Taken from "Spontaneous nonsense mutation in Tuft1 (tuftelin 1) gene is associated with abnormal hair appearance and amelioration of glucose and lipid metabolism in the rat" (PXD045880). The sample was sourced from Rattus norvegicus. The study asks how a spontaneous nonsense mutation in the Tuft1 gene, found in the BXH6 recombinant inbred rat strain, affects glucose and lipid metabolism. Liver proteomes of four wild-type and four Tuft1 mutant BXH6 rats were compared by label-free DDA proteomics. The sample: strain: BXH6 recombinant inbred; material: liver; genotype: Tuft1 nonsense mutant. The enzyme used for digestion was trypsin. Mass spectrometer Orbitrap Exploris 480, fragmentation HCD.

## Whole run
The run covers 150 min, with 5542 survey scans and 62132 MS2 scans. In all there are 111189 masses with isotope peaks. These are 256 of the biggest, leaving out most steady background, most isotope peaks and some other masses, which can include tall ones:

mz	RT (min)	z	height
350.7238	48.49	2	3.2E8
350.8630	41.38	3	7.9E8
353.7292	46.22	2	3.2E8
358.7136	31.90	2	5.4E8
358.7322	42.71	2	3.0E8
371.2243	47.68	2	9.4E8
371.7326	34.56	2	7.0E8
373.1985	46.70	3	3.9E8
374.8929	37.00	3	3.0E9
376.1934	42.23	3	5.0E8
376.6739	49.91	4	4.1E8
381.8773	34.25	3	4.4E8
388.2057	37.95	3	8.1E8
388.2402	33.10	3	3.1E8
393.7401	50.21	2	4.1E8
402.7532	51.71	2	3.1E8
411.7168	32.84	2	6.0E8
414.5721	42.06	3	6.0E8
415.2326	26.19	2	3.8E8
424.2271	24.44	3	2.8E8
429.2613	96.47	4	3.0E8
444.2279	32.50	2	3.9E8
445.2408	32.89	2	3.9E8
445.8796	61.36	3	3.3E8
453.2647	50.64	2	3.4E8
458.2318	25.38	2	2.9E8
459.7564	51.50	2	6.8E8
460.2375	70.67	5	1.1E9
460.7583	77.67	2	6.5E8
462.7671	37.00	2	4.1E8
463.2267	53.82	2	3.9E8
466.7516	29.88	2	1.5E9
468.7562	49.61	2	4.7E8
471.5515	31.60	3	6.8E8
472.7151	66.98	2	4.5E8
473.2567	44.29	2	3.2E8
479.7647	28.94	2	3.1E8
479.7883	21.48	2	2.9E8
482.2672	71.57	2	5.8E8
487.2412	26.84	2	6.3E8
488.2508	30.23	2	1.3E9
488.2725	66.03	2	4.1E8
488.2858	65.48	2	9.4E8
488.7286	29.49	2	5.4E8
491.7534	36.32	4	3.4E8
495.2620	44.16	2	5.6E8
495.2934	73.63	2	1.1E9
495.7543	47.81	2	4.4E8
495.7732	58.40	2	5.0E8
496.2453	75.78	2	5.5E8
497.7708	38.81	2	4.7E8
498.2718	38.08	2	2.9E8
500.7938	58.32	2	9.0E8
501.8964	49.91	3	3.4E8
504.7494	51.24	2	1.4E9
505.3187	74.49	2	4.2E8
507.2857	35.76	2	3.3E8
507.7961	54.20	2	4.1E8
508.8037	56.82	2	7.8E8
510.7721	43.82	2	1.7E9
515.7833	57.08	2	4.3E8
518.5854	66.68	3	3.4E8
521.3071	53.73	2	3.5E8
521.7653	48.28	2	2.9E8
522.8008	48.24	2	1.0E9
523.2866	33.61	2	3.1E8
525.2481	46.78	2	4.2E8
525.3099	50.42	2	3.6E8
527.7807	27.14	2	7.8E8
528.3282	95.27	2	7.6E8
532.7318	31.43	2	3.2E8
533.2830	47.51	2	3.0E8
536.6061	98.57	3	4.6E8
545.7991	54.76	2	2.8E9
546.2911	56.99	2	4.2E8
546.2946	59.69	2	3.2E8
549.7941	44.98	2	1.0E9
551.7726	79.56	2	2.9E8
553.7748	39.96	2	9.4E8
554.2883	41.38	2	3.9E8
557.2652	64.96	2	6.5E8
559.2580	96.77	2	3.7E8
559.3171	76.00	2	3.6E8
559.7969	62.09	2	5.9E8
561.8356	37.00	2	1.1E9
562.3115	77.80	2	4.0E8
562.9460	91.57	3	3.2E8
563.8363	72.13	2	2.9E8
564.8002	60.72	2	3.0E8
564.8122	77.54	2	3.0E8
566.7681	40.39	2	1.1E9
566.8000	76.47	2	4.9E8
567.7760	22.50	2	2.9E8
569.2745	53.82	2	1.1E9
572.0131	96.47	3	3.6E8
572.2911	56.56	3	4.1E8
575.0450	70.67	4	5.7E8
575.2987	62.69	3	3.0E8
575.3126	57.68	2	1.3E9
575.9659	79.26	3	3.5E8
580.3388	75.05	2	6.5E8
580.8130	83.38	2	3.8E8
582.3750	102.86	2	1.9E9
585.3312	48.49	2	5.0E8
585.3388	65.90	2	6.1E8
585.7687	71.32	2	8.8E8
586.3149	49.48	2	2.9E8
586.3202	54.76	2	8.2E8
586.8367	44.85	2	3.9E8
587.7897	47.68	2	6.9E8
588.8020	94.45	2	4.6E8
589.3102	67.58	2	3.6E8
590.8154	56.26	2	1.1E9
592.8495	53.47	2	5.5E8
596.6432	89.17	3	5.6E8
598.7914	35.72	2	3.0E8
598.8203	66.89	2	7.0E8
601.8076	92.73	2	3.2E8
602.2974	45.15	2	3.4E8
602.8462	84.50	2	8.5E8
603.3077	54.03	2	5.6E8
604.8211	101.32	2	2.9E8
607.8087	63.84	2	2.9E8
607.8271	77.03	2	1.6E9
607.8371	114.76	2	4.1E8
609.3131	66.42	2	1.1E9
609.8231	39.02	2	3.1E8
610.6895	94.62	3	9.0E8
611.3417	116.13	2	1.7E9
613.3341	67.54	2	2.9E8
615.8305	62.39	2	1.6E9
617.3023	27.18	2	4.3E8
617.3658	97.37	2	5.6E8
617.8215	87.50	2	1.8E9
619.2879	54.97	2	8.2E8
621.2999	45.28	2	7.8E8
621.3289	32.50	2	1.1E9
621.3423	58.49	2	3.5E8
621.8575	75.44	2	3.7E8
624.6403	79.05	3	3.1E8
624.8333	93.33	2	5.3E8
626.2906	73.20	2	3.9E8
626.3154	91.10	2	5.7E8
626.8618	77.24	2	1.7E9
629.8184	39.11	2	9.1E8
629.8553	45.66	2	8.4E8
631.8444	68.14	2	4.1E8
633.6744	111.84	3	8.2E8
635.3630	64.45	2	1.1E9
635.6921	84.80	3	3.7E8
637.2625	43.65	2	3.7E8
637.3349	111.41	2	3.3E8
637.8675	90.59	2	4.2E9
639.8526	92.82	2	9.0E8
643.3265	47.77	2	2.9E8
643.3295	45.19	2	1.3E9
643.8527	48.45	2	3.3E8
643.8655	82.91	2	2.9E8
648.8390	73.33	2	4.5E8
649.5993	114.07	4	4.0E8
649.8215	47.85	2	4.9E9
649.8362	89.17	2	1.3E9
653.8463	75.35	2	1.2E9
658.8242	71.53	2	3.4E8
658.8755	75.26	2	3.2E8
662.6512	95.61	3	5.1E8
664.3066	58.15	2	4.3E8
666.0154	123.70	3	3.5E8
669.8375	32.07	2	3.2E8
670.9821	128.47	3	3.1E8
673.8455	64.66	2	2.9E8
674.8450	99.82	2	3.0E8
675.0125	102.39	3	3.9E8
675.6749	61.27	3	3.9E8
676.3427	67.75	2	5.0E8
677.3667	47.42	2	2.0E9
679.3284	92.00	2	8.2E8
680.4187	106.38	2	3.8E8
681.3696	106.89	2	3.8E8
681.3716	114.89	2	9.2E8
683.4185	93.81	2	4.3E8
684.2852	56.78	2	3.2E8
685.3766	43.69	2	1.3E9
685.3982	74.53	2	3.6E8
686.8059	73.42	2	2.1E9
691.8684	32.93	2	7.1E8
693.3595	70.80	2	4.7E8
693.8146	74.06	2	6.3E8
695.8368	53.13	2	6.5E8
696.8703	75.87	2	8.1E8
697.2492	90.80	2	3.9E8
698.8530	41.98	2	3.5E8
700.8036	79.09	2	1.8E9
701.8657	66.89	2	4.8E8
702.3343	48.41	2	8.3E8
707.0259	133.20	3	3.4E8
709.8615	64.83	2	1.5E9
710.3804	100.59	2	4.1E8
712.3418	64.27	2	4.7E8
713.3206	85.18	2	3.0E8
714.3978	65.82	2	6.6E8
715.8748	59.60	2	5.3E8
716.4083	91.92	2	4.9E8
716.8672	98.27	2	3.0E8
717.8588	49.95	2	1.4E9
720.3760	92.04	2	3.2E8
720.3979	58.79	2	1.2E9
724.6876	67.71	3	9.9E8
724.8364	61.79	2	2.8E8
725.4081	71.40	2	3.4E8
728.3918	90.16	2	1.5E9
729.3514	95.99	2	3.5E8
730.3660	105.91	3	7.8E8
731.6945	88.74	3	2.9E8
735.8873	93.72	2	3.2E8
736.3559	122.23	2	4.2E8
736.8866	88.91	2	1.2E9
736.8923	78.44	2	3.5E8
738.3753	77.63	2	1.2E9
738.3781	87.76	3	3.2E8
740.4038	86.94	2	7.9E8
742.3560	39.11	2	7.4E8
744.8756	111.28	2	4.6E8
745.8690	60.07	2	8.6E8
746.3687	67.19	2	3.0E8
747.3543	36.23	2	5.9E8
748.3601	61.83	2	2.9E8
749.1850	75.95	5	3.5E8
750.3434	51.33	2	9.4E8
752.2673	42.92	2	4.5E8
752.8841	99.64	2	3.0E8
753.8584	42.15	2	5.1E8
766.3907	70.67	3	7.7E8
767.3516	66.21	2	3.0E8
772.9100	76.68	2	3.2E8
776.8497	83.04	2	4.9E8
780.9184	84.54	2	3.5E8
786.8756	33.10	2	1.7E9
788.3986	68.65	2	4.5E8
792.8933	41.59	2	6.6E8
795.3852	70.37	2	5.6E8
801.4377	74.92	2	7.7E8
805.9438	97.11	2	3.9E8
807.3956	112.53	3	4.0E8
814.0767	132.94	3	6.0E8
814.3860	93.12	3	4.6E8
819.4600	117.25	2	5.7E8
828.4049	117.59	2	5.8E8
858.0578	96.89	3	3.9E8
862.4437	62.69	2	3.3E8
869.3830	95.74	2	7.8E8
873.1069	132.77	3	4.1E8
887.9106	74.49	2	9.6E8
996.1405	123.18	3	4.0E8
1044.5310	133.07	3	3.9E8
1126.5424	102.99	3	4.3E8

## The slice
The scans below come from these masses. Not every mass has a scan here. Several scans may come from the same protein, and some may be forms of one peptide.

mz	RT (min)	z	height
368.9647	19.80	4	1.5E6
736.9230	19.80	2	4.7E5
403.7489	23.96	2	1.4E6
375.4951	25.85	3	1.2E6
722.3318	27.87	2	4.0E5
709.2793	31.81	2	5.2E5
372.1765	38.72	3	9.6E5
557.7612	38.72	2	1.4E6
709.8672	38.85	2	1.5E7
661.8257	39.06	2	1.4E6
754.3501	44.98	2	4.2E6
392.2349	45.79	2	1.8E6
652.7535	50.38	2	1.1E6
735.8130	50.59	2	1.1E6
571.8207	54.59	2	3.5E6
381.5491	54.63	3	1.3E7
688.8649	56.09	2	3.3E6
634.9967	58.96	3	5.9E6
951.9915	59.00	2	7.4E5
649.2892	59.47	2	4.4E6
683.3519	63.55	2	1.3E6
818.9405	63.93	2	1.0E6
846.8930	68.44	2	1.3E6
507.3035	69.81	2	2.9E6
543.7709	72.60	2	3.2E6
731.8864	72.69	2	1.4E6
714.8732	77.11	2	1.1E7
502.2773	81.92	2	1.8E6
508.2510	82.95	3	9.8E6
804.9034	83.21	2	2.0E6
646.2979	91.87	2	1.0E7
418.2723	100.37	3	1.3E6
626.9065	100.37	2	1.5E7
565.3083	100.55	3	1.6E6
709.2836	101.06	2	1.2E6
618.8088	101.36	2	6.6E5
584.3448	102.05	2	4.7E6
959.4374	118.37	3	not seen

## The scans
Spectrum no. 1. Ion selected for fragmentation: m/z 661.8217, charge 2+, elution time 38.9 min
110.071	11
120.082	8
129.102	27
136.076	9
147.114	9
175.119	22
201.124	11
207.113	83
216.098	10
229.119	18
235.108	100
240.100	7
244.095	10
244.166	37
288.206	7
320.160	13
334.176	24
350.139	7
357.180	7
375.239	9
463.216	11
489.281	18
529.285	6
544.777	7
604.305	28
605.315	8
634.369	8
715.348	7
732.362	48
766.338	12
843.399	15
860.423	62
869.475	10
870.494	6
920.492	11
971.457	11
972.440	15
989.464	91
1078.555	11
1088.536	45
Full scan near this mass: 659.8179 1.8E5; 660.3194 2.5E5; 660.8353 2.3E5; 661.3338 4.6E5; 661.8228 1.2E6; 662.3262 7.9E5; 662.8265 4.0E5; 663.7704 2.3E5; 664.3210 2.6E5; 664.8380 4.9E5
Rank 1: SFVEQQDNSIR
Chance of being right: 99%
Next best: none
From: Angiopoietin-related protein 3 (Angptl3, F7FHP0)
Interpreted peaks: {"120.08": "imm F", "175.12": "y_1", "201.12": "int SI", "207.11": "a_2", "216.10": "int QD-CO", "229.12": "int VE", "235.11": "b_2", "244.10": "int QD", "288.21": "y_2", "334.18": "b_3", "357.18": "int VEQ", "375.24": "y_3", "463.22": "b_4", "489.28": "y_4", "544.78": "y_9++", "604.31": "y_5", "732.36": "y_6", "843.40": "y_7-NH3", "860.42": "y_7", "971.46": "y_8-H2O", "972.44": "y_8-NH3", "989.46": "y_8", "1088.54": "y_9"}

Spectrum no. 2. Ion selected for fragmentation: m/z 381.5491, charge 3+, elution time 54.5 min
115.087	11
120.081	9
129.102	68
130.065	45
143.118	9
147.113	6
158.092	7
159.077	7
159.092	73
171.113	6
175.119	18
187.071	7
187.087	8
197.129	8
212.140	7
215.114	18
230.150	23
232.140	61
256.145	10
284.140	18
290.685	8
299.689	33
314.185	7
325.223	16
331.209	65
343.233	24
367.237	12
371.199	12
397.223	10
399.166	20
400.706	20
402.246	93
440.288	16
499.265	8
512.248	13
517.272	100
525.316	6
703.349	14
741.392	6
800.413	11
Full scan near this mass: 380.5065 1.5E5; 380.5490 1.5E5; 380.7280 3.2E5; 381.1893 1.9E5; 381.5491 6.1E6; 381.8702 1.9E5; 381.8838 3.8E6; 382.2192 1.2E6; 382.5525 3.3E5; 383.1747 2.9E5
Rank 1: TKLPWDAVGR
Chance of being right: 99%
Next best: none
From: Hydroxymethylglutaryl-CoA synthase, mitochondrial (Hmgcs2, P22791)
Interpreted peaks: {"143.12": "int AV-CO", "158.09": "y_1-NH3", "159.08": "int DA-CO", "159.09": "imm W", "171.11": "int AV", "175.12": "y_1", "187.07": "int DA", "212.14": "b_2-H2O", "215.11": "y_2-NH3", "230.15": "b_2", "232.14": "y_2", "256.15": "int PW-CO", "284.14": "int PW", "314.19": "y_3-NH3", "325.22": "b_3-H2O", "331.21": "y_3", "343.23": "b_3", "371.20": "b_6++", "397.22": "int LPW", "399.17": "int PWD", "400.71": "y_7++", "402.25": "y_4", "440.29": "b_4", "499.27": "y_5-H2O", "512.25": "int LPWD", "517.27": "y_5", "525.32": "int KLPW", "703.35": "y_6", "741.39": "b_6"}

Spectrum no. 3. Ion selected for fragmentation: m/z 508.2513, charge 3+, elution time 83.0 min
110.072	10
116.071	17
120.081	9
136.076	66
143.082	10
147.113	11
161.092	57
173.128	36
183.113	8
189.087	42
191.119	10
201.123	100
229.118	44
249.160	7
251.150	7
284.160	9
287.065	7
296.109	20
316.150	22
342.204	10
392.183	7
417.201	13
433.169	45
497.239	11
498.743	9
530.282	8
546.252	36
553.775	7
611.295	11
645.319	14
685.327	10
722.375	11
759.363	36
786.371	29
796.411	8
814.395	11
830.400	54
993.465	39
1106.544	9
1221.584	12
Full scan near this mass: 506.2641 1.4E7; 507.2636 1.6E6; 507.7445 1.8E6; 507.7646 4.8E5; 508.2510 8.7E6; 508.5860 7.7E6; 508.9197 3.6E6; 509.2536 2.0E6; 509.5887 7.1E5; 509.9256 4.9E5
Rank 1: TSLDLYANVIHC[+45.9877]K
Chance of being right: 99%
Next best: none
From: Isocitrate dehydrogenase [NAD] subunit, mitochondrial (Idh3g, A0A8I6AU67)
Interpreted peaks: {"110.07": "imm H", "136.08": "imm Y", "147.11": "y_1", "161.09": "a_2", "173.13": "int SL-CO", "183.11": "int SL-H2O", "189.09": "b_2", "201.12": "int SL", "229.12": "int LD", "251.15": "int IH", "284.16": "b_3-H2O", "287.07": "int HC[+45.9877]", "296.11": "y_2", "316.15": "int SLD", "342.20": "int LDL", "392.18": "int DLY", "417.20": "b_4", "433.17": "y_3", "497.24": "y_8++", "530.28": "b_5", "546.25": "y_4", "553.78": "y_9++", "611.30": "y_10++", "645.32": "y_5", "759.36": "y_6", "830.40": "y_7", "993.47": "y_8", "1106.54": "y_9", "1221.58": "y_10"}

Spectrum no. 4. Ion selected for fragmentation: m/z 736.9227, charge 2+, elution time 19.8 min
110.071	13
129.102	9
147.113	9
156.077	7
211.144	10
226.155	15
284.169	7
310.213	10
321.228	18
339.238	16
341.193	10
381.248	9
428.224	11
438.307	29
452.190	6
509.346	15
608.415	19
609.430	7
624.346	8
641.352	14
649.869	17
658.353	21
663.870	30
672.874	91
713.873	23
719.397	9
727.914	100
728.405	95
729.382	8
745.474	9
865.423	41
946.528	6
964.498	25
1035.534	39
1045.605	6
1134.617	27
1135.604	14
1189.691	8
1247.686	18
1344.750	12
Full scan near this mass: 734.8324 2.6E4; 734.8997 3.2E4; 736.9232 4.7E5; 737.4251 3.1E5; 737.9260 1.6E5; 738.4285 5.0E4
Rank 1: KPLVAVHSNVSGHK
Chance of being right: 99%
Next best: none
From: Malonyl-CoA-acyl carrier protein transacylase (Mcat, D3ZPF2)
Interpreted peaks: {"110.07": "imm H", "129.10": "y_1-H2O", "147.11": "y_1", "211.14": "int PL", "226.16": "b_2", "284.17": "y_2", "310.21": "int PLV", "321.23": "b_3-H2O", "339.24": "b_3", "341.19": "y_3", "381.25": "int PLVA", "428.22": "y_4", "438.31": "b_4", "509.35": "b_5", "608.42": "b_6", "624.35": "y_12++", "663.87": "b_13++", "672.87": "y_13++", "727.91": "parent-H2O++", "728.41": "parent-NH3++", "745.47": "b_7", "865.42": "y_8", "964.50": "y_9", "1035.53": "y_10", "1045.61": "b_10", "1134.62": "y_11", "1247.69": "y_12", "1344.75": "y_13"}

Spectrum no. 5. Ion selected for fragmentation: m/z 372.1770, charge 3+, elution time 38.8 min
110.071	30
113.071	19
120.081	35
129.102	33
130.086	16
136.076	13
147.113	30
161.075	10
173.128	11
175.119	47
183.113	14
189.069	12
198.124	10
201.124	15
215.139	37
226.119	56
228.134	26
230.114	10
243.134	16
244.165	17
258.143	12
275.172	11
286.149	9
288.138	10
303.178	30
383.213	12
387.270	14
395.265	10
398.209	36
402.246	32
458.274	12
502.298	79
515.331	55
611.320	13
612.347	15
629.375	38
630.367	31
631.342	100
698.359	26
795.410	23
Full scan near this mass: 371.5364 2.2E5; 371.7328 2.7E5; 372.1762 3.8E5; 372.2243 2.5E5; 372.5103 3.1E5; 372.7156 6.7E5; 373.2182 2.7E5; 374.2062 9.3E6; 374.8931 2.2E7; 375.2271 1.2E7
Rank 1: MGMPSDLAHR
Chance of being right: 99%
Next best: none
From: Pyrroline-5-carboxylate reductase 3 (Pycr3, A0A8I5Y6S6)
Interpreted peaks: {"110.07": "imm H", "161.08": "a_2", "175.12": "y_1", "189.07": "b_2", "383.21": "y_3", "398.21": "y_7++", "611.32": "y_5", "698.36": "y_6", "795.41": "y_7"}

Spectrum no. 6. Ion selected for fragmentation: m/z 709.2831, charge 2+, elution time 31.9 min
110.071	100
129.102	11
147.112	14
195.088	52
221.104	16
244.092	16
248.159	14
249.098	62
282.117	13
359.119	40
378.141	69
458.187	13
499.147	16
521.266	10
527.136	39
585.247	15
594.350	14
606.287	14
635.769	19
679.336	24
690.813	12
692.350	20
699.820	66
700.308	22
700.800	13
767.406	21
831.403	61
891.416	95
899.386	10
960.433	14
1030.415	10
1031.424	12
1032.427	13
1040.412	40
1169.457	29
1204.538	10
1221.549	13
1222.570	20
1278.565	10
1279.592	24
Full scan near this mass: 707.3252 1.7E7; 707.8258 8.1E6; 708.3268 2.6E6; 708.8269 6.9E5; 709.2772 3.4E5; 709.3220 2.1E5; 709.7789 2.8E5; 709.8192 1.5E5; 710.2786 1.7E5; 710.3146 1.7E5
Rank 1: [-17.0265]-QHEC[+45.9877]PDSAGTSTR
Chance of being right: 90%
Next best: none
From: Solute carrier family 23 member 1 (Slc23a1, Q9WTW7)
Interpreted peaks: {"110.07": "imm H", "221.10": "a_2", "249.10": "b_2", "378.14": "b_3", "521.27": "y_5", "527.14": "b_4", "679.34": "y_7", "891.42": "y_9", "1040.41": "y_10", "1169.46": "y_11"}

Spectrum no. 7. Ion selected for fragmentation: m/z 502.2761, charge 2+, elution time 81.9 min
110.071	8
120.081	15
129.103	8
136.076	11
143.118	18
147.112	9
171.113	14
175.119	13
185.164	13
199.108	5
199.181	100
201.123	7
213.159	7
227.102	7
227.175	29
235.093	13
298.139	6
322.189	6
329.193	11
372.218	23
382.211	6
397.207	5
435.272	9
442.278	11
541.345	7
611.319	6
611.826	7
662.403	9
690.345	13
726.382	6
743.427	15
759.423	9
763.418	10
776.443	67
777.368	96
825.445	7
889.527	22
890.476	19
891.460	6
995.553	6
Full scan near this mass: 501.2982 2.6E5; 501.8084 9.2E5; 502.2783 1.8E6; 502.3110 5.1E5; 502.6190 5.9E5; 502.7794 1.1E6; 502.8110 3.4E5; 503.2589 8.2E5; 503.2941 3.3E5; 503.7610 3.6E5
Rank 1: LLSC[+45.9877]VLGPR
Chance of being right: 99%
Next best: none
From: Phosphatidylserine lipase ABHD16A (Abhd16a, Q6MG55)
Interpreted peaks: {"143.12": "int LG-CO", "171.11": "int LG", "175.12": "y_1", "185.16": "int VL-CO", "199.18": "a_2", "201.12": "int LS", "213.16": "int VL", "227.18": "b_2", "329.19": "y_3", "442.28": "y_4", "541.35": "y_5", "690.35": "y_6", "777.37": "y_7"}

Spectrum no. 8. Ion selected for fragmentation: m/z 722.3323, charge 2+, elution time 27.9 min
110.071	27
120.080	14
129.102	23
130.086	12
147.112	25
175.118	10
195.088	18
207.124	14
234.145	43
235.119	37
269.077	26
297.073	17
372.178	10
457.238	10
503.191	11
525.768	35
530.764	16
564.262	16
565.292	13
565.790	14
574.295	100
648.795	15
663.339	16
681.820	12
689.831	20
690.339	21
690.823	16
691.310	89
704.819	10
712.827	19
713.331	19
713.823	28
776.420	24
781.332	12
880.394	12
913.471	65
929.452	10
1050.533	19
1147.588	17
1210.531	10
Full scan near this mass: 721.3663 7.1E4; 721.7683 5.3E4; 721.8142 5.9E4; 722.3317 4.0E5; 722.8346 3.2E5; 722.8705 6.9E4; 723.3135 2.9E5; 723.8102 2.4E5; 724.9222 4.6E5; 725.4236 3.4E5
Rank 1: FC[+45.9877]PHHLVNSESK
Chance of being right: 99%
Next best: none
From: DDB1- and CUL4-associated factor 8 (Dcaf8, Q5U2M6)
Interpreted peaks: {"110.07": "imm H", "120.08": "imm F", "129.10": "y_1-H2O", "130.09": "y_1-NH3", "147.11": "y_1", "207.12": "int PH-CO", "234.15": "y_2", "235.12": "int PH", "269.08": "a_2", "297.07": "b_2", "372.18": "int PHH", "457.24": "y_8++", "525.77": "y_9++", "564.26": "y_5", "565.29": "y_10-H2O++", "565.79": "y_10-NH3++", "574.30": "y_10++", "648.80": "y_11++", "663.34": "y_6", "713.33": "parent-H2O++", "713.82": "parent-NH3++", "776.42": "y_7", "781.33": "b_6", "880.39": "b_7", "913.47": "y_8", "1050.53": "y_9", "1147.59": "y_10", "1210.53": "b_10"}

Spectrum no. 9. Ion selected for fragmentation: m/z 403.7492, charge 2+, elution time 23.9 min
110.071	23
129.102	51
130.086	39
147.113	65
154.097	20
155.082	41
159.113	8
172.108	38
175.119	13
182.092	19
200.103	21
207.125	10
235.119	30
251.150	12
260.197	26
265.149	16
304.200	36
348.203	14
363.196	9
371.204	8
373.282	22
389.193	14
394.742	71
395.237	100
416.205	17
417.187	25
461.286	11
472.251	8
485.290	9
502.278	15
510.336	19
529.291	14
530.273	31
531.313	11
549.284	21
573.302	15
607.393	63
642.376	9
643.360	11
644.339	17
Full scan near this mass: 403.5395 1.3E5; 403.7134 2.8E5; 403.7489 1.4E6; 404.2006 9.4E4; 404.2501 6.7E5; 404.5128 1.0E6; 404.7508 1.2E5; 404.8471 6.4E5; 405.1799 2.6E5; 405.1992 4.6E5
Rank 1: QAPHLLK
Chance of being right: 99%
Next best: none
From: Hematopoietic prostaglandin D synthase (Hpgds, O35543)
Interpreted peaks: {"110.07": "imm H", "129.10": "y_1-H2O", "130.09": "y_1-NH3", "147.11": "y_1", "172.11": "a_2", "182.09": "b_2-H2O", "200.10": "b_2", "207.13": "int PH-CO", "235.12": "int PH", "251.15": "int HL", "260.20": "y_2", "265.15": "b_5-H2O++", "304.20": "y_5++", "348.20": "int PHL", "373.28": "y_3", "394.74": "parent-H2O++", "395.24": "parent-NH3++", "416.21": "b_4-H2O", "417.19": "b_4-NH3", "461.29": "int PHLL", "510.34": "y_4", "529.29": "b_5-H2O", "530.27": "b_5-NH3", "607.39": "y_5", "642.38": "b_6-H2O", "643.36": "b_6-NH3"}
Probable second peptide in the scan: TM[+15.9949]GC[+45.9877]LATTHSK (3+, m/z 404.51): y_3 371.20, y_4 472.25, y_5 573.30, y_6 644.34

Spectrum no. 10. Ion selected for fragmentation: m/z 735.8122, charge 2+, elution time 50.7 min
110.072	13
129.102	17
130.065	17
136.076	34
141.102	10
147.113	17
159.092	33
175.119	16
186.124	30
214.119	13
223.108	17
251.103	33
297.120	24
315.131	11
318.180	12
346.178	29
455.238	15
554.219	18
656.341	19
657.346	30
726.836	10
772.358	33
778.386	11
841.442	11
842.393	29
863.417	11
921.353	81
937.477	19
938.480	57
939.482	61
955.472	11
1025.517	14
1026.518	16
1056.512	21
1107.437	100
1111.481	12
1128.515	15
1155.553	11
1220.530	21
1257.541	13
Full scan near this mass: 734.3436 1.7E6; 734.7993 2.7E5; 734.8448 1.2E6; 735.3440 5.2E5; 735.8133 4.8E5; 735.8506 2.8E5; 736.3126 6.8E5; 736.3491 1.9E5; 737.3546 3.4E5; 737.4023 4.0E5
Rank 1: YSIWC[+45.9877]STEHGNK
Chance of being right: 99%
Next best: none
From: YTH domain-containing family protein (Ythdf3, A6IH99)
Interpreted peaks: {"110.07": "imm H", "129.10": "y_1-H2O", "136.08": "imm Y", "147.11": "y_1", "159.09": "imm W", "223.11": "a_2", "251.10": "b_2", "318.18": "y_3", "346.18": "b_3-H2O", "455.24": "y_4", "554.22": "y_9++", "772.36": "y_7", "921.35": "y_8", "1107.44": "y_9", "1220.53": "y_10"}

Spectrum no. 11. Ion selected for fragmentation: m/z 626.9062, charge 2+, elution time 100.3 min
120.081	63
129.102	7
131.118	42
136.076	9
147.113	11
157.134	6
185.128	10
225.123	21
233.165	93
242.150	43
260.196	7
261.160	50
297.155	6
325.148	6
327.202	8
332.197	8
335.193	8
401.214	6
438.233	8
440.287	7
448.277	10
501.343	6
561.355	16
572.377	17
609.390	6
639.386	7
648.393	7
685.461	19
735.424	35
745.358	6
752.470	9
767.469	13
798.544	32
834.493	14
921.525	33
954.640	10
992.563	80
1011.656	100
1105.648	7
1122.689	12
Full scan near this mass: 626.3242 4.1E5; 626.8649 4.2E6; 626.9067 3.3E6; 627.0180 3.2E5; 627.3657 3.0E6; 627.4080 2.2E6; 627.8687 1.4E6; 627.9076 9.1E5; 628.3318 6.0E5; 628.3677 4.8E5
Rank 1: LQGGVLLAQILK
Chance of being right: 99%
Next best: none
From: Lysosomal acid phosphatase (Acp2, P20611)
Interpreted peaks: {"129.10": "y_1-H2O", "147.11": "y_1", "225.12": "b_2-NH3", "242.15": "b_2", "260.20": "y_2", "327.20": "int GGVL", "438.23": "b_5-NH3", "501.34": "y_4", "572.38": "y_5", "685.46": "y_6", "752.47": "b_8", "798.54": "y_7", "954.64": "y_9", "1011.66": "y_10", "1122.69": "y_11-NH3"}
Probable second peptide in the scan: FLASVSTVLTSK (2+, m/z 626.87): b_2 261.16, b_3 332.20, y_3 335.19, y_4 448.28, y_6 648.39, y_7 735.42, y_8 834.49, y_9 921.53, y_10 992.56, y_11 1105.65

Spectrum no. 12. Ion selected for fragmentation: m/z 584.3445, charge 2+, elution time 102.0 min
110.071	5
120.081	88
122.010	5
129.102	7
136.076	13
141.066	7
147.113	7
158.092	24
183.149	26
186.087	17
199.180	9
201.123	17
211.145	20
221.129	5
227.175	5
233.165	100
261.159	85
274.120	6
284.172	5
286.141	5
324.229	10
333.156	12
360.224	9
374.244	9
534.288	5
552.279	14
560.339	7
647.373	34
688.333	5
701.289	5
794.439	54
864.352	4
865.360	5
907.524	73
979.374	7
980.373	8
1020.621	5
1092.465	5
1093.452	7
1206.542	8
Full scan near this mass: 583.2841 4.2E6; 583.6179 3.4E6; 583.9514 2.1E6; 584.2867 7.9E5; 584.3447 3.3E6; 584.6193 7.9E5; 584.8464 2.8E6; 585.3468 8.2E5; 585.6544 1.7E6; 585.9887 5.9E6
Rank 1: FLLFSSLVNK
Chance of being right: 99%
Next best: none
From: Nodal modulator 1 (Nomo1, D3ZSA9)
Interpreted peaks: {"120.08": "imm F", "129.10": "y_1-H2O", "147.11": "y_1", "199.18": "int LL-CO", "201.12": "int SL", "227.18": "int LL", "233.17": "a_2", "261.16": "b_2", "360.22": "y_3", "374.24": "b_3", "560.34": "y_5", "647.37": "y_6", "794.44": "y_7", "907.52": "b_8", "1020.62": "y_9"}

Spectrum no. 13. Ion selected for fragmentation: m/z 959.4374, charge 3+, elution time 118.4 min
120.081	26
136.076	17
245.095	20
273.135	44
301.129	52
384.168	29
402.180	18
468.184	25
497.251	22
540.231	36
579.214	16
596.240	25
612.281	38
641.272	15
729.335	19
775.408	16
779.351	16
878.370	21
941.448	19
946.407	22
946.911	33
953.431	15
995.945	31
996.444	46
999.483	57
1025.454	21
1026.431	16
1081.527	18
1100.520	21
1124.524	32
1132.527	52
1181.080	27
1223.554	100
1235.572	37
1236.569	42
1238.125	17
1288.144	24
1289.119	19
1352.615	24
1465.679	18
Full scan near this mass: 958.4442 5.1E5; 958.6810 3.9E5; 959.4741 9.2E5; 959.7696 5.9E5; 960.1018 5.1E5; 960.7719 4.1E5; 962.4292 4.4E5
Rank 1: QAGNNQPFTLDDVQYM[+15.9949]IFHTPFC[+45.9877]K
Chance of being right: 60%
Next best: none
From: Hydroxymethylglutaryl-CoA synthase, mitochondrial (Hmgcs2, P22791), if the peptide is right
Interpreted peaks: {"120.08": "imm F", "136.08": "imm Y", "468.18": "b_5-NH3", "540.23": "y_4", "596.24": "b_6-NH3", "641.27": "y_5", "779.35": "y_12-H2O++", "953.43": "parent-H2O+++", "1100.52": "y_18-CH4SO++", "1132.53": "y_18++"}

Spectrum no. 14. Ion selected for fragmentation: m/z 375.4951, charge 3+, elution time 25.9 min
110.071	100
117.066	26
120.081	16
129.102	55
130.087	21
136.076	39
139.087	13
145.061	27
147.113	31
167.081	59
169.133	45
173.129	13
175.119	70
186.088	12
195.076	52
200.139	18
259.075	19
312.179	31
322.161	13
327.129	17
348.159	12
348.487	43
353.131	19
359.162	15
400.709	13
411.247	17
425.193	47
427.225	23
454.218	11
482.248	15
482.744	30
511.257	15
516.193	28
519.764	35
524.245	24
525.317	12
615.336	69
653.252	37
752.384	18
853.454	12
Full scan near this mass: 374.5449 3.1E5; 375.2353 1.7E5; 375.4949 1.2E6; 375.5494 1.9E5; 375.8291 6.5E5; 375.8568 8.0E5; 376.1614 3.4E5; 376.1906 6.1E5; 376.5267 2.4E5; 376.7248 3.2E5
Rank 1: QM[+15.9949]PVHYGC[+45.9877]K
Chance of being right: 99%
Next best: none
From: 2-oxoisovalerate dehydrogenase subunit alpha, mitochondrial (Bckdha, P11960)
Interpreted peaks: {"110.07": "imm H", "129.10": "y_1-H2O", "130.09": "y_1-NH3", "136.08": "imm Y", "147.11": "y_1", "259.08": "b_2-NH3", "327.13": "y_5++", "353.13": "y_3", "425.19": "y_7++", "516.19": "y_4", "653.25": "y_5"}

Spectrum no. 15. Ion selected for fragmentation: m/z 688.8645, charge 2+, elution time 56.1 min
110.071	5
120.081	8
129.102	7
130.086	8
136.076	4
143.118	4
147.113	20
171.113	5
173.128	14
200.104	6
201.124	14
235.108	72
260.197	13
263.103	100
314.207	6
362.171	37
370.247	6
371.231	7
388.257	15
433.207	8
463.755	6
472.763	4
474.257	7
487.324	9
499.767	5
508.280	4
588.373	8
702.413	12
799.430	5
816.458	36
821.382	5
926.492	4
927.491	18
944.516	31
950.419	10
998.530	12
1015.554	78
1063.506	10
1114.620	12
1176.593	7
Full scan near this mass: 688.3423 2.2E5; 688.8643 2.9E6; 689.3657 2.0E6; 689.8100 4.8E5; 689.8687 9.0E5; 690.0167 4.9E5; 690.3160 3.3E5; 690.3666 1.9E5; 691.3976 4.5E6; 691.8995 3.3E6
Rank 1: DFVAQNNTVQIK
Chance of being right: 99%
Next best: none
From: Protein VAC14 homolog (Vac14, Q80W92)
Interpreted peaks: {"120.08": "imm F", "129.10": "y_1-H2O", "130.09": "y_1-NH3", "143.12": "int VA-CO", "147.11": "y_1", "171.11": "int VA", "173.13": "int TV-CO", "200.10": "int AQ", "201.12": "int TV", "235.11": "a_2", "260.20": "y_2", "263.10": "b_2", "362.17": "b_3", "370.25": "y_3-H2O", "371.23": "y_3-NH3", "388.26": "y_3", "433.21": "b_4", "463.76": "y_8-H2O++", "472.76": "y_8++", "487.32": "y_4", "499.77": "y_9-NH3++", "508.28": "y_9++", "588.37": "y_5", "702.41": "y_6", "799.43": "y_7-NH3", "816.46": "y_7", "927.49": "y_8-NH3", "944.52": "y_8", "998.53": "y_9-NH3", "1015.55": "y_9", "1114.62": "y_10"}

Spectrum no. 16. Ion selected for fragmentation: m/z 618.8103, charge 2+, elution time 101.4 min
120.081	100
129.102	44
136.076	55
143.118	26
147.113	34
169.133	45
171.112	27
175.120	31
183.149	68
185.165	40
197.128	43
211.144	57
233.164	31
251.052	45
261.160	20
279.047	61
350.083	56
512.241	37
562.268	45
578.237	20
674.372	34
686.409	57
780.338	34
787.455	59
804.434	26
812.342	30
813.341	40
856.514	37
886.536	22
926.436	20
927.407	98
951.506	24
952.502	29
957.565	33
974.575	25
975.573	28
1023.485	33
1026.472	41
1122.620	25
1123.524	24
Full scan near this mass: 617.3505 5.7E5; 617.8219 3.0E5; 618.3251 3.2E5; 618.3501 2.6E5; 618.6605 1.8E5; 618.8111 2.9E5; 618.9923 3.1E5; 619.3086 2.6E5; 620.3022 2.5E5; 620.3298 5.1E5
Rank 1: IPVFC[+45.9877]IDVER
Chance of being right: 99%
Next best: none
From: Sorting nexin 14 (Snx14, A0A8I6AT69)
Interpreted peaks: {"120.08": "imm F", "175.12": "y_1", "183.15": "a_2", "211.14": "b_2", "562.27": "y_9++", "780.34": "y_6", "927.41": "y_7", "1026.47": "y_8", "1123.52": "y_9"}

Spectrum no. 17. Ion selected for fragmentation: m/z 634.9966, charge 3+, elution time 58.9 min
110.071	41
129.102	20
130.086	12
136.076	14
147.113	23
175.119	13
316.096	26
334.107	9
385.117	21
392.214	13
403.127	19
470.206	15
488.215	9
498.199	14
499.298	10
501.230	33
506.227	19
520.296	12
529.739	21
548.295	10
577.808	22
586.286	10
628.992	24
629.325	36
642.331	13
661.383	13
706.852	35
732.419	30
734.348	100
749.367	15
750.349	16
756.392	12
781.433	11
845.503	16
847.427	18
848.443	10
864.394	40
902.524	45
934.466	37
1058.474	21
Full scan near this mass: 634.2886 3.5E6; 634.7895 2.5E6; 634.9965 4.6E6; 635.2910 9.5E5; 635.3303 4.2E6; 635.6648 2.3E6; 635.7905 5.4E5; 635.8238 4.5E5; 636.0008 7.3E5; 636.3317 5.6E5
Rank 1: RPFFIALGHDEEVSGTK
Chance of being right: 99%
Next best: none
From: N-fatty-acyl-amino acid synthase/hydrolase PM20D1 (Pm20d1, A6IC31)
Interpreted peaks: {"110.07": "imm H", "129.10": "y_1-H2O", "130.09": "y_1-NH3", "147.11": "y_1", "392.21": "y_4", "501.23": "y_9++", "520.30": "b_9++", "529.74": "y_10++", "548.30": "b_4", "577.81": "b_10++", "586.29": "y_11++", "628.99": "parent-H2O+++", "629.33": "parent-NH3+++", "642.33": "b_11++", "661.38": "b_5", "706.85": "b_12++", "732.42": "b_6", "749.37": "y_7", "756.39": "b_13++", "845.50": "b_7", "864.39": "y_8", "902.52": "b_8", "1058.47": "y_10"}

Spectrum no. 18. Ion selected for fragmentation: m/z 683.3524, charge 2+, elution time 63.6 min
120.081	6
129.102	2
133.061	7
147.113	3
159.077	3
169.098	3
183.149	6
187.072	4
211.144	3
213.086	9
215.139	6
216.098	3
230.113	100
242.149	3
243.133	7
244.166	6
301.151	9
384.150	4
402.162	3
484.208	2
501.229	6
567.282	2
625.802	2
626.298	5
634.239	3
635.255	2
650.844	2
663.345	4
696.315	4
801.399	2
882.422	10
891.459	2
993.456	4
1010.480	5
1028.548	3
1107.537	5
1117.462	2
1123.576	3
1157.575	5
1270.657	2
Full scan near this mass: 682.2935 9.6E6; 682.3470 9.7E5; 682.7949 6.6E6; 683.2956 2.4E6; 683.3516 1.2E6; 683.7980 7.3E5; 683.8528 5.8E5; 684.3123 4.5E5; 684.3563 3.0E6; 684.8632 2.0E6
Rank 1: ELLQSVEEQYK
Chance of being right: 99%
Next best: none
From: Angiopoietin-related protein 3 (Angptl3, F7FHP0)
Interpreted peaks: {"129.10": "y_1-H2O", "147.11": "y_1", "215.14": "a_2", "243.13": "b_2", "567.28": "y_4", "696.32": "y_5", "882.42": "y_7", "993.46": "y_8-NH3", "1010.48": "y_8", "1123.58": "y_9"}

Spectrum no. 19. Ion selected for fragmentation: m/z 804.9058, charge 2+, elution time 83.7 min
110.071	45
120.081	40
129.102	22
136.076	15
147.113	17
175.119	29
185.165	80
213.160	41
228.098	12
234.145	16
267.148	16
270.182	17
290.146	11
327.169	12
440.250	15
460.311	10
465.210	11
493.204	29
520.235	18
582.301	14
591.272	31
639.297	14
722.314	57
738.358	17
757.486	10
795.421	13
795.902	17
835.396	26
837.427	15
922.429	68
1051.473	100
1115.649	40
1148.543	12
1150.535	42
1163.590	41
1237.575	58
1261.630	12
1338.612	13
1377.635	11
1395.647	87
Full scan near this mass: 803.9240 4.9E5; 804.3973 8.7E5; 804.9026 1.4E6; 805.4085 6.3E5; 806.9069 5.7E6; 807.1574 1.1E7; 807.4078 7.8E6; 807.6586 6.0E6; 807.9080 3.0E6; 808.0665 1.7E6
Rank 1: LTGSSPTQVVTC[+45.9877]LTR
Chance of being right: 90%
Next best: none
From: Nischarin (Nisch, Q4G017)
Interpreted peaks: {"175.12": "y_1", "520.24": "y_4-H2O", "582.30": "y_10++", "639.30": "y_5", "738.36": "y_6", "795.90": "parent-H2O++", "837.43": "y_7", "1163.59": "y_10", "1377.64": "y_13-NH3"}

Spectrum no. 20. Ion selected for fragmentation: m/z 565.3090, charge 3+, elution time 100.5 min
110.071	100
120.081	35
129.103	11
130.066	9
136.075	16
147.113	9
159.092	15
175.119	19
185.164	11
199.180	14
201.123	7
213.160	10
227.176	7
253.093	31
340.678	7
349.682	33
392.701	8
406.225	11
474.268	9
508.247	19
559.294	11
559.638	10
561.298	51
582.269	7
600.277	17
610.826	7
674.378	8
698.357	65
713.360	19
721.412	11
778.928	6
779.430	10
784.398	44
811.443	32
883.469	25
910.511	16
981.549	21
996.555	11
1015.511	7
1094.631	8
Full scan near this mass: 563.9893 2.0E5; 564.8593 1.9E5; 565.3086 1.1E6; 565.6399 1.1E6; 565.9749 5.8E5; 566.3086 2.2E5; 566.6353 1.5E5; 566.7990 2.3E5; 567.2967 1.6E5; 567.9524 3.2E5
Rank 1: HDFSLLAVLHSIGER
Chance of being right: 99%
Next best: none
From: Gasdermin domain containing 1 (Predicted), isoform CRA_a (Gsdmd, A6HS22)
Interpreted peaks: {"110.07": "imm H", "120.08": "imm F", "175.12": "y_1", "185.16": "int VL-CO", "199.18": "int LL-CO", "201.12": "int SL", "213.16": "int VL", "227.18": "int LL", "253.09": "b_2", "340.68": "y_6-H2O++", "349.68": "y_6++", "392.70": "b_7++", "406.23": "y_7++", "474.27": "y_4", "561.30": "y_5", "582.27": "b_5-H2O", "600.28": "b_5", "610.83": "b_11++", "698.36": "y_6", "713.36": "b_6", "721.41": "y_13++", "778.93": "y_14++", "779.43": "y_14++ isotope", "784.40": "b_7", "811.44": "y_7", "883.47": "b_8", "910.51": "y_8", "981.55": "y_9", "996.56": "b_9", "1094.63": "y_10"}

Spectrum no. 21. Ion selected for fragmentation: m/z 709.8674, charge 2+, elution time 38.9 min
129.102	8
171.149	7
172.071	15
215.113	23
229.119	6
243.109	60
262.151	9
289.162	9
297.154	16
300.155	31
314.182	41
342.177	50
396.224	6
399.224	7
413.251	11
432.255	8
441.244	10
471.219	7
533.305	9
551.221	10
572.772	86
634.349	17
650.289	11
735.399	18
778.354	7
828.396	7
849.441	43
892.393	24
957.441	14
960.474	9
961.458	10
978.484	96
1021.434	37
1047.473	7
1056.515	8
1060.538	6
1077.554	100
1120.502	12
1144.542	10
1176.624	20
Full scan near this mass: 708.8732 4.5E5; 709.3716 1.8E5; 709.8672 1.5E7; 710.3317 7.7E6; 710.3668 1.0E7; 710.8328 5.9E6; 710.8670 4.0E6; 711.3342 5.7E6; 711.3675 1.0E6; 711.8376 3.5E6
Rank 1: GGGAVVENTTTGLSR
Chance of being right: 99%
Next best: none
From: N-acetyltaurine hydrolase (Pter, Q63530)
Interpreted peaks: {"172.07": "b_3", "215.11": "a_4", "229.12": "int VE", "243.11": "b_4", "262.15": "y_2", "314.18": "a_5", "342.18": "b_5", "413.25": "a_6", "432.26": "y_4", "441.24": "b_6", "533.31": "y_5", "634.35": "y_6", "735.40": "y_7", "849.44": "y_8", "960.47": "y_9-H2O", "961.46": "y_9-NH3", "978.48": "y_9", "1077.55": "y_10", "1176.62": "y_11"}
Probable second peptide in the scan: ADIVENQVM[+15.9949]DNR (2+, m/z 710.33): y_2 289.16, b_3 300.16, b_4 399.22, y_4 551.22, y_5 650.29, y_6 778.35, y_7 892.39, y_8 1021.43, y_9 1120.50

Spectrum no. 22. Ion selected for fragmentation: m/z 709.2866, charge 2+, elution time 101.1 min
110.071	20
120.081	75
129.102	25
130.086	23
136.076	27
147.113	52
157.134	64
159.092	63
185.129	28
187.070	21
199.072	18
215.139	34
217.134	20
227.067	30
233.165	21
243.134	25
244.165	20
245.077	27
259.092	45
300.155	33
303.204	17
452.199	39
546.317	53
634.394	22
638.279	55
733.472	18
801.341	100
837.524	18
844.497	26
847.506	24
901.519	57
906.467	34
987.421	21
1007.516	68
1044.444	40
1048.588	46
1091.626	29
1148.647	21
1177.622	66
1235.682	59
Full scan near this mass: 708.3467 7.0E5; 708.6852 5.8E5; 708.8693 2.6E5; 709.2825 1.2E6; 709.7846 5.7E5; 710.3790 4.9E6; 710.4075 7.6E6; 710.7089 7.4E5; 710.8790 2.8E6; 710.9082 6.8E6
Rank 1: EDEGWYWC[+45.9877]GVK
Chance of being right: 99%
Next best: none
From: Polymeric immunoglobulin receptor (Pigr, P15083)
Interpreted peaks: {"129.10": "y_1-H2O", "130.09": "y_1-NH3", "136.08": "imm Y", "147.11": "y_1", "159.09": "imm W", "227.07": "b_2-H2O", "245.08": "b_2", "303.20": "y_3", "452.20": "y_4", "638.28": "y_5", "801.34": "y_6", "987.42": "y_7", "1044.44": "y_8"}

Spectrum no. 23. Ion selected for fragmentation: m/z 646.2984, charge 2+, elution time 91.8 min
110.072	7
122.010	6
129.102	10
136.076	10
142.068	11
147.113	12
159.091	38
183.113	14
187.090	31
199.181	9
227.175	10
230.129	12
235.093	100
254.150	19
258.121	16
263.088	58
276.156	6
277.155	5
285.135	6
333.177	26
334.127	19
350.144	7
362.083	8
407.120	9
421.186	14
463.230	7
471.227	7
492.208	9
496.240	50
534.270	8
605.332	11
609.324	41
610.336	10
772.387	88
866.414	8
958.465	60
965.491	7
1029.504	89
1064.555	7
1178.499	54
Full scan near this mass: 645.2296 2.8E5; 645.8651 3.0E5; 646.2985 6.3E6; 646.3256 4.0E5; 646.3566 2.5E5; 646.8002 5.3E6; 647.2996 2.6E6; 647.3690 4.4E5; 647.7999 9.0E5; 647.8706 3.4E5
Rank 1: LC[+45.9877]AWYLYGEK
Chance of being right: 99%
Next best: none
From: Malonyl-CoA decarboxylase, mitochondrial (Mlycd, Q920F5)
Interpreted peaks: {"129.10": "y_1-H2O", "136.08": "imm Y", "147.11": "y_1", "159.09": "imm W", "235.09": "a_2", "263.09": "b_2", "276.16": "y_2", "277.16": "int YL", "333.18": "y_3", "334.13": "b_3", "407.12": "int C[+45.9877]AW", "421.19": "int AWY", "471.23": "y_7-NH3++", "496.24": "y_4", "534.27": "int AWYL", "609.32": "y_5", "772.39": "y_6", "958.47": "y_7", "1029.50": "y_8", "1178.50": "y_9"}

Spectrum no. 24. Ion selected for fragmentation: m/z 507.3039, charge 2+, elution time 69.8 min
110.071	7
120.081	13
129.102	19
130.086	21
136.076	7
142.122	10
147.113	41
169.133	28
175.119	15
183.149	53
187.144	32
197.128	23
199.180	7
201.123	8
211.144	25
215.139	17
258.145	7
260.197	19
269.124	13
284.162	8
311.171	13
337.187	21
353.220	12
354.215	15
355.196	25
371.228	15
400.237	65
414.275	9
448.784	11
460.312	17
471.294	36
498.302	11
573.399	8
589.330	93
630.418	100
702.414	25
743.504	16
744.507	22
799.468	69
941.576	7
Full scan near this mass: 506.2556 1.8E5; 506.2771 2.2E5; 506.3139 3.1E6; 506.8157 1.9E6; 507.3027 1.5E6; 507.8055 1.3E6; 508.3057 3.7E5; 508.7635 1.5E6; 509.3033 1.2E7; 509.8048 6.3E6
Rank 1: LTPISVLDR
Chance of being right: 99%
Next best: none
From: ATP-dependent RNA helicase SUPV3L1, mitochondrial (Supv3l1, Q5EBA1)
Interpreted peaks: {"175.12": "y_1", "187.14": "a_2", "197.13": "b_2-H2O", "215.14": "b_2", "400.24": "y_7++", "498.30": "parent-H2O++", "589.33": "y_5", "702.41": "y_6", "799.47": "y_7"}

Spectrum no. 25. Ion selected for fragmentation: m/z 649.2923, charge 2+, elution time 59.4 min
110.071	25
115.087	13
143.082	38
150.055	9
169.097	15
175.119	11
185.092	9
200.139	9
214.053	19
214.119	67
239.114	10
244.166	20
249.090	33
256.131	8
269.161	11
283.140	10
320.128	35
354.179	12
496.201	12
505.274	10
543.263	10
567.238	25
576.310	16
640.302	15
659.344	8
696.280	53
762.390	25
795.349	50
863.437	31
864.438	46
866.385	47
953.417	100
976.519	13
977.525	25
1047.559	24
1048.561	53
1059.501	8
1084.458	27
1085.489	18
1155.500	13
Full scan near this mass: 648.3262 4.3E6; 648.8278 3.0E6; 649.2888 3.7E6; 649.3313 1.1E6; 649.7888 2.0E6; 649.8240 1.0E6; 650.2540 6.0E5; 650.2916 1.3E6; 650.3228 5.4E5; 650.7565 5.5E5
Rank 1: AAAMSAVEAATC[+45.9877]R
Chance of being right: 99%
Next best: none
From: Pyrroline-5-carboxylate reductase 3 (Pycr3, A0A8I5Y6S6)
Interpreted peaks: {"115.09": "a_2", "143.08": "b_2", "175.12": "y_1", "214.12": "b_3", "496.20": "y_4", "567.24": "y_5", "696.28": "y_6", "795.35": "y_7", "866.39": "y_8", "953.42": "y_9", "1084.46": "y_10", "1155.50": "y_11"}
Probable second peptide in the scan: TM[+15.9949]ALTWASSGVR (2+, m/z 648.33): b_2 249.09, b_3 320.13, y_5 505.27, y_6 576.31, y_7 762.39, y_8 863.44, y_9 976.52, y_10 1047.56

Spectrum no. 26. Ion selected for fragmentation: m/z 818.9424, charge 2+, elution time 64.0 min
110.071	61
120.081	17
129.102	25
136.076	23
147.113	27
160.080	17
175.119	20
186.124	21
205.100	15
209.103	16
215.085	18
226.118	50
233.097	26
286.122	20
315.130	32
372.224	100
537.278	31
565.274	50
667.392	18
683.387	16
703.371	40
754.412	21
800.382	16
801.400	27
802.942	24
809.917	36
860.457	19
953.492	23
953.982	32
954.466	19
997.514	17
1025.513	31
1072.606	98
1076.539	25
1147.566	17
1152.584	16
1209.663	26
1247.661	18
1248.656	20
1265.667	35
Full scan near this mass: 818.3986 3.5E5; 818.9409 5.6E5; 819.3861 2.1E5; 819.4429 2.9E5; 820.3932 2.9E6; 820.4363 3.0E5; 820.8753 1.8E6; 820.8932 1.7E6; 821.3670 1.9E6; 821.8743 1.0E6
Rank 1: EANIHPFIETLPQK
Chance of being right: 99%
Next best: none
From: Phosphatidylcholine translocator ABCB4 (Abcb4, Q08201)
Interpreted peaks: {"110.07": "imm H", "120.08": "imm F", "129.10": "y_1-H2O", "147.11": "y_1", "226.12": "int PQ", "315.13": "b_3", "372.22": "y_3", "537.28": "a_5", "565.27": "b_5", "754.41": "y_13++", "1072.61": "y_9", "1209.66": "y_10"}

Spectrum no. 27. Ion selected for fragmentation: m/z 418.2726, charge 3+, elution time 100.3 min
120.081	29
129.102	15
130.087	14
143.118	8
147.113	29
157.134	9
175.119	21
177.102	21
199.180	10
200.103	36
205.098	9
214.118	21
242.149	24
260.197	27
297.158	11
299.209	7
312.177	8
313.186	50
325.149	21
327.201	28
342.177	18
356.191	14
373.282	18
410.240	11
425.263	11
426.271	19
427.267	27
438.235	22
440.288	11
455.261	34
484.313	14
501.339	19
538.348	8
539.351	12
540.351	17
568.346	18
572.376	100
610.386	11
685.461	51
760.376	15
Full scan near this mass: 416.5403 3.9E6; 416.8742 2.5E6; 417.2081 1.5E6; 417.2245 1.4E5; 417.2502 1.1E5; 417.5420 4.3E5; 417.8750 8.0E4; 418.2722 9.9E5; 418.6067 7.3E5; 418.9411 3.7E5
Same neutral mass as scan 11, at another charge and at about the same time. Recurring here: that scan's b_2, y_1, y_2, y_4, y_5 and y_6.
Rank 1: LQGGVLLAQILK
Chance of being right: 99%
Next best: none
From: Lysosomal acid phosphatase (Acp2, P20611)
Interpreted peaks: {"129.10": "y_1-H2O", "130.09": "y_1-NH3", "147.11": "y_1", "200.10": "int AQ", "214.12": "int GGV", "242.15": "b_2", "260.20": "y_2", "313.19": "int LAQ", "327.20": "int GGVL", "342.18": "int QGGV", "356.19": "b_4", "373.28": "y_3", "426.27": "int LLAQ", "427.27": "a_5", "438.24": "b_5-NH3", "455.26": "b_5", "484.31": "y_4-NH3", "501.34": "y_4", "540.35": "a_6", "568.35": "b_6", "572.38": "y_5", "685.46": "y_6"}

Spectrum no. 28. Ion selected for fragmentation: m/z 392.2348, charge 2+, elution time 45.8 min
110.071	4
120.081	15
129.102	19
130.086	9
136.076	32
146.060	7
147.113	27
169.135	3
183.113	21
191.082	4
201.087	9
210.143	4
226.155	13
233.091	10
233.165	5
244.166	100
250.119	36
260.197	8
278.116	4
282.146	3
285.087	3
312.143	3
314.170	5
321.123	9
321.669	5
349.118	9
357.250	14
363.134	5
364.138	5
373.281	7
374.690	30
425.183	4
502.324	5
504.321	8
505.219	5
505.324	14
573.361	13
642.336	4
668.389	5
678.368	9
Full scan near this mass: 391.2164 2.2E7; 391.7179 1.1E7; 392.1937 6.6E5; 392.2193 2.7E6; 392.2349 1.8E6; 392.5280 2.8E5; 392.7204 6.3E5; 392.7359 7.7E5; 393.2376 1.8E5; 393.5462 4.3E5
Rank 1: [-17.0265]-QVAEILK
Chance of being right: 99%
Next best: none
From: Voltage-gated delayed rectifier potassium channel KCNH5 (Kcnh5, Q9EPI9)
Interpreted peaks: {"129.10": "y_1-H2O", "130.09": "y_1-NH3", "147.11": "y_1", "183.11": "a_2", "260.20": "y_2", "282.15": "b_3", "373.28": "y_3", "502.32": "y_4", "573.36": "y_5"}

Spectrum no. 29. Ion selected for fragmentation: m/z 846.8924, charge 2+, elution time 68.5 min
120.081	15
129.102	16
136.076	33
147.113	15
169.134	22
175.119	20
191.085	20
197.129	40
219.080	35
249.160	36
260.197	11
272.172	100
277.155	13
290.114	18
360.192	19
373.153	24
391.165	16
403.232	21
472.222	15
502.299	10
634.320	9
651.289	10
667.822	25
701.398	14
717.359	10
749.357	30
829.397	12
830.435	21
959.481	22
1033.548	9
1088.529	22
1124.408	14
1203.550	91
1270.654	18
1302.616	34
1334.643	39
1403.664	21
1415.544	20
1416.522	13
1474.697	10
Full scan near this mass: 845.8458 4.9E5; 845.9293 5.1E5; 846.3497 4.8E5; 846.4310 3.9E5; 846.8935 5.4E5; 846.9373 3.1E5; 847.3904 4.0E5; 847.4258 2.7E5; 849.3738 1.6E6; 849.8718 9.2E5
Rank 1: SMATVDEEEQAVLDR
Chance of being right: 99%
Next best: none
From: NudC domain containing 3 (Nudcd3, A0A8I6A4I4)
Interpreted peaks: {"175.12": "y_1", "191.09": "a_2", "219.08": "b_2", "290.11": "b_3", "373.15": "b_4-H2O", "391.17": "b_4", "403.23": "y_3", "472.22": "b_5-H2O", "502.30": "y_4", "701.40": "y_6", "830.44": "y_7", "959.48": "y_8", "1088.53": "y_9", "1203.55": "y_10", "1302.62": "y_11", "1403.66": "b_13", "1474.70": "y_13"}

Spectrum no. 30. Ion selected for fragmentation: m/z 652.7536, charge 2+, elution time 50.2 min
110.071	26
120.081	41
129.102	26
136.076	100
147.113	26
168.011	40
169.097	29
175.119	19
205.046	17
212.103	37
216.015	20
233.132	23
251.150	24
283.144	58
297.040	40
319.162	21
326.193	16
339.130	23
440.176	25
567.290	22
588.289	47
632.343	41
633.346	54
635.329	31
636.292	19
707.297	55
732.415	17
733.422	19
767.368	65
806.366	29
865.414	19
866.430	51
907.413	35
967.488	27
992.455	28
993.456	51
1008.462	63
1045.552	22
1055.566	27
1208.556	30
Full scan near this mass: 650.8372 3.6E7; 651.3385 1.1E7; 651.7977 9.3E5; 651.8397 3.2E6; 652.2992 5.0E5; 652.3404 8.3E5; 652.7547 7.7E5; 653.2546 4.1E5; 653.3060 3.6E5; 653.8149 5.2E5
Rank 1: C[+45.9877]M[+15.9949]TTVSWDGDK
Chance of being right: 99%
Next best: none
From: Retinol-binding protein 1 (Rbp1, P02696)
Interpreted peaks: {"129.10": "y_1-H2O", "147.11": "y_1", "297.04": "b_2", "319.16": "y_3", "707.30": "y_6", "806.37": "y_7", "907.41": "y_8", "1008.46": "y_9"}

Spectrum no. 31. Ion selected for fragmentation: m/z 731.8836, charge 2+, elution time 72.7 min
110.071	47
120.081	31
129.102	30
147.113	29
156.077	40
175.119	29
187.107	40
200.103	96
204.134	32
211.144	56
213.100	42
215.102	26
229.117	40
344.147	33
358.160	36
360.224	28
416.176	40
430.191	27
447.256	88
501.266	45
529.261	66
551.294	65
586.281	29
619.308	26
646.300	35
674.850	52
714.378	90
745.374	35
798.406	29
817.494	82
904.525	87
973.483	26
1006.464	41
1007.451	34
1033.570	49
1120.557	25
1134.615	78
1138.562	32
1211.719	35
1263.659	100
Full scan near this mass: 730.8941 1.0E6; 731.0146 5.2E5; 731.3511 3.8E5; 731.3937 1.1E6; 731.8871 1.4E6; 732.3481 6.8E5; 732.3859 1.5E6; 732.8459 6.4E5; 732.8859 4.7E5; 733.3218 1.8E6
Rank 1: AQETESPLFLATR
Chance of being right: 99%
Next best: none
From: Exportin-4 (Xpo4, A0ABK0LER7)
Interpreted peaks: {"120.08": "imm F", "175.12": "y_1", "200.10": "b_2", "430.19": "b_4", "817.49": "y_7", "904.53": "y_8", "1033.57": "y_9", "1134.62": "y_10", "1263.66": "y_11"}
Probable second peptide in the scan: DVEFEVVGDTPEK (2+, m/z 732.35): y_1 147.11, b_2 215.10, b_3 344.15, y_6 646.30, y_7 745.37, y_9 973.48, y_10 1120.56

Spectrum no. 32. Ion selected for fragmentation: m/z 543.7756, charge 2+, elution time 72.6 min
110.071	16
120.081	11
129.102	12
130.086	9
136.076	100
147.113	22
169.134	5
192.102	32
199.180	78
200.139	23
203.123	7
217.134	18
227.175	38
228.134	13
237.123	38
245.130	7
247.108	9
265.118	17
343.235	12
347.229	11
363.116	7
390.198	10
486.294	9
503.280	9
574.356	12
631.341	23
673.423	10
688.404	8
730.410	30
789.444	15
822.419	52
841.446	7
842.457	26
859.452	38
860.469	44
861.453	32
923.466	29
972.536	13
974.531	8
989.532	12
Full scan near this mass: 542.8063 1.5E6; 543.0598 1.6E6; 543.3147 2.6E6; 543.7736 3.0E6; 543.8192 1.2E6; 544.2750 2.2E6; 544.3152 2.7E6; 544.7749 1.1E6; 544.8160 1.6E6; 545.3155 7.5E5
Rank 1: YTC[+45.9877]VNLSIK
Chance of being right: 90%
Next best: none
From: Gasdermin domain containing 1 (Predicted), isoform CRA_a (Gsdmd, A6HS22)
Interpreted peaks: {"129.10": "y_1-H2O", "130.09": "y_1-NH3", "136.08": "imm Y", "147.11": "y_1", "237.12": "a_2", "247.11": "b_2-H2O", "265.12": "b_2", "347.23": "y_3", "363.12": "int C[+45.9877]VN", "574.36": "y_5", "673.42": "y_6", "822.42": "y_7", "923.47": "y_8"}

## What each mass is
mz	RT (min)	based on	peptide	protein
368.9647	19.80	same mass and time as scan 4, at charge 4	KPLVAVHSNVSGHK	Mcat
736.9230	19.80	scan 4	KPLVAVHSNVSGHK	Mcat
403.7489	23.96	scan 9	QAPHLLK	Hpgds
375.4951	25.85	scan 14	QM[+15.9949]PVHYGC[+45.9877]K	Bckdha
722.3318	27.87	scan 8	FC[+45.9877]PHHLVNSESK	Dcaf8
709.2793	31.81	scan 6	[-17.0265]-QHEC[+45.9877]PDSAGTSTR	Slc23a1
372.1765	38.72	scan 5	MGMPSDLAHR	Pycr3
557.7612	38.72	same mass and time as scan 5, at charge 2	MGMPSDLAHR	Pycr3
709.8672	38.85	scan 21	GGGAVVENTTTGLSR	Pter
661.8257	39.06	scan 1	SFVEQQDNSIR	Angptl3
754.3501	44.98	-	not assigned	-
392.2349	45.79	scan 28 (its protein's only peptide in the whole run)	[-17.0265]-QVAEILK	Kcnh5 (rests on one peptide)
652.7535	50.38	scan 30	C[+45.9877]M[+15.9949]TTVSWDGDK	Rbp1
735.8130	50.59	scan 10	YSIWC[+45.9877]STEHGNK	Ythdf3
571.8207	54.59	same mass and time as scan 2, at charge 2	TKLPWDAVGR	Hmgcs2
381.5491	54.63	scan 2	TKLPWDAVGR	Hmgcs2
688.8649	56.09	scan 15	DFVAQNNTVQIK	Vac14
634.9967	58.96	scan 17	RPFFIALGHDEEVSGTK	Pm20d1
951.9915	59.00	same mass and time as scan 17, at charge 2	RPFFIALGHDEEVSGTK	Pm20d1
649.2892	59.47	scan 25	AAAMSAVEAATC[+45.9877]R	Pycr3
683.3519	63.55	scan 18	ELLQSVEEQYK	Angptl3
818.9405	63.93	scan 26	EANIHPFIETLPQK	Abcb4
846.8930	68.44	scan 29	SMATVDEEEQAVLDR	Nudcd3
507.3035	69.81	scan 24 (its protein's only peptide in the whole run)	LTPISVLDR	Supv3l1 (rests on one peptide)
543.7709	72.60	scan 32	YTC[+45.9877]VNLSIK	Gsdmd
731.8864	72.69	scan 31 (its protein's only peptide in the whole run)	AQETESPLFLATR	Xpo4 (rests on one peptide)
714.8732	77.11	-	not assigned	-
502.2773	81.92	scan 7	LLSC[+45.9877]VLGPR	Abhd16a
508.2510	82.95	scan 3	TSLDLYANVIHC[+45.9877]K	Idh3g
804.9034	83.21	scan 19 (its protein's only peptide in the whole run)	LTGSSPTQVVTC[+45.9877]LTR	Nisch (rests on one peptide)
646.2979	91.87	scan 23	LC[+45.9877]AWYLYGEK	Mlycd
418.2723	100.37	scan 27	LQGGVLLAQILK	Acp2
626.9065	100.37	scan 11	LQGGVLLAQILK	Acp2
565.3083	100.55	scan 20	HDFSLLAVLHSIGER	Gsdmd
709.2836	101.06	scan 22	EDEGWYWC[+45.9877]GVK	Pigr
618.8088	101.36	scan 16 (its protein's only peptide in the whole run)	IPVFC[+45.9877]IDVER	Snx14 (rests on one peptide)
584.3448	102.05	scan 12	FLLFSSLVNK	Nomo1
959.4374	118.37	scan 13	QAGNNQPFTLDDVQYM[+15.9949]IFHTPFC[+45.9877]K (uncertain)	Hmgcs2, if the peptide is right

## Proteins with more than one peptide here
- Scans 1 and 18: 2 peptides of Angiopoietin-related protein 3 (Angptl3, F7FHP0). These scans cover residues 166-187 of its 455 residues.
- Scans 5 and 25: 2 peptides of Pyrroline-5-carboxylate reductase 3 (Pycr3, A0A8I5Y6S6). These scans cover residues 195-204 and 252-264 of its 554 residues.
- Scans 20 and 32: 2 peptides of Gasdermin domain containing 1 (Predicted), isoform CRA_a (Gsdmd, A6HS22). These scans cover residues 55-63 and 257-271 of its 488 residues.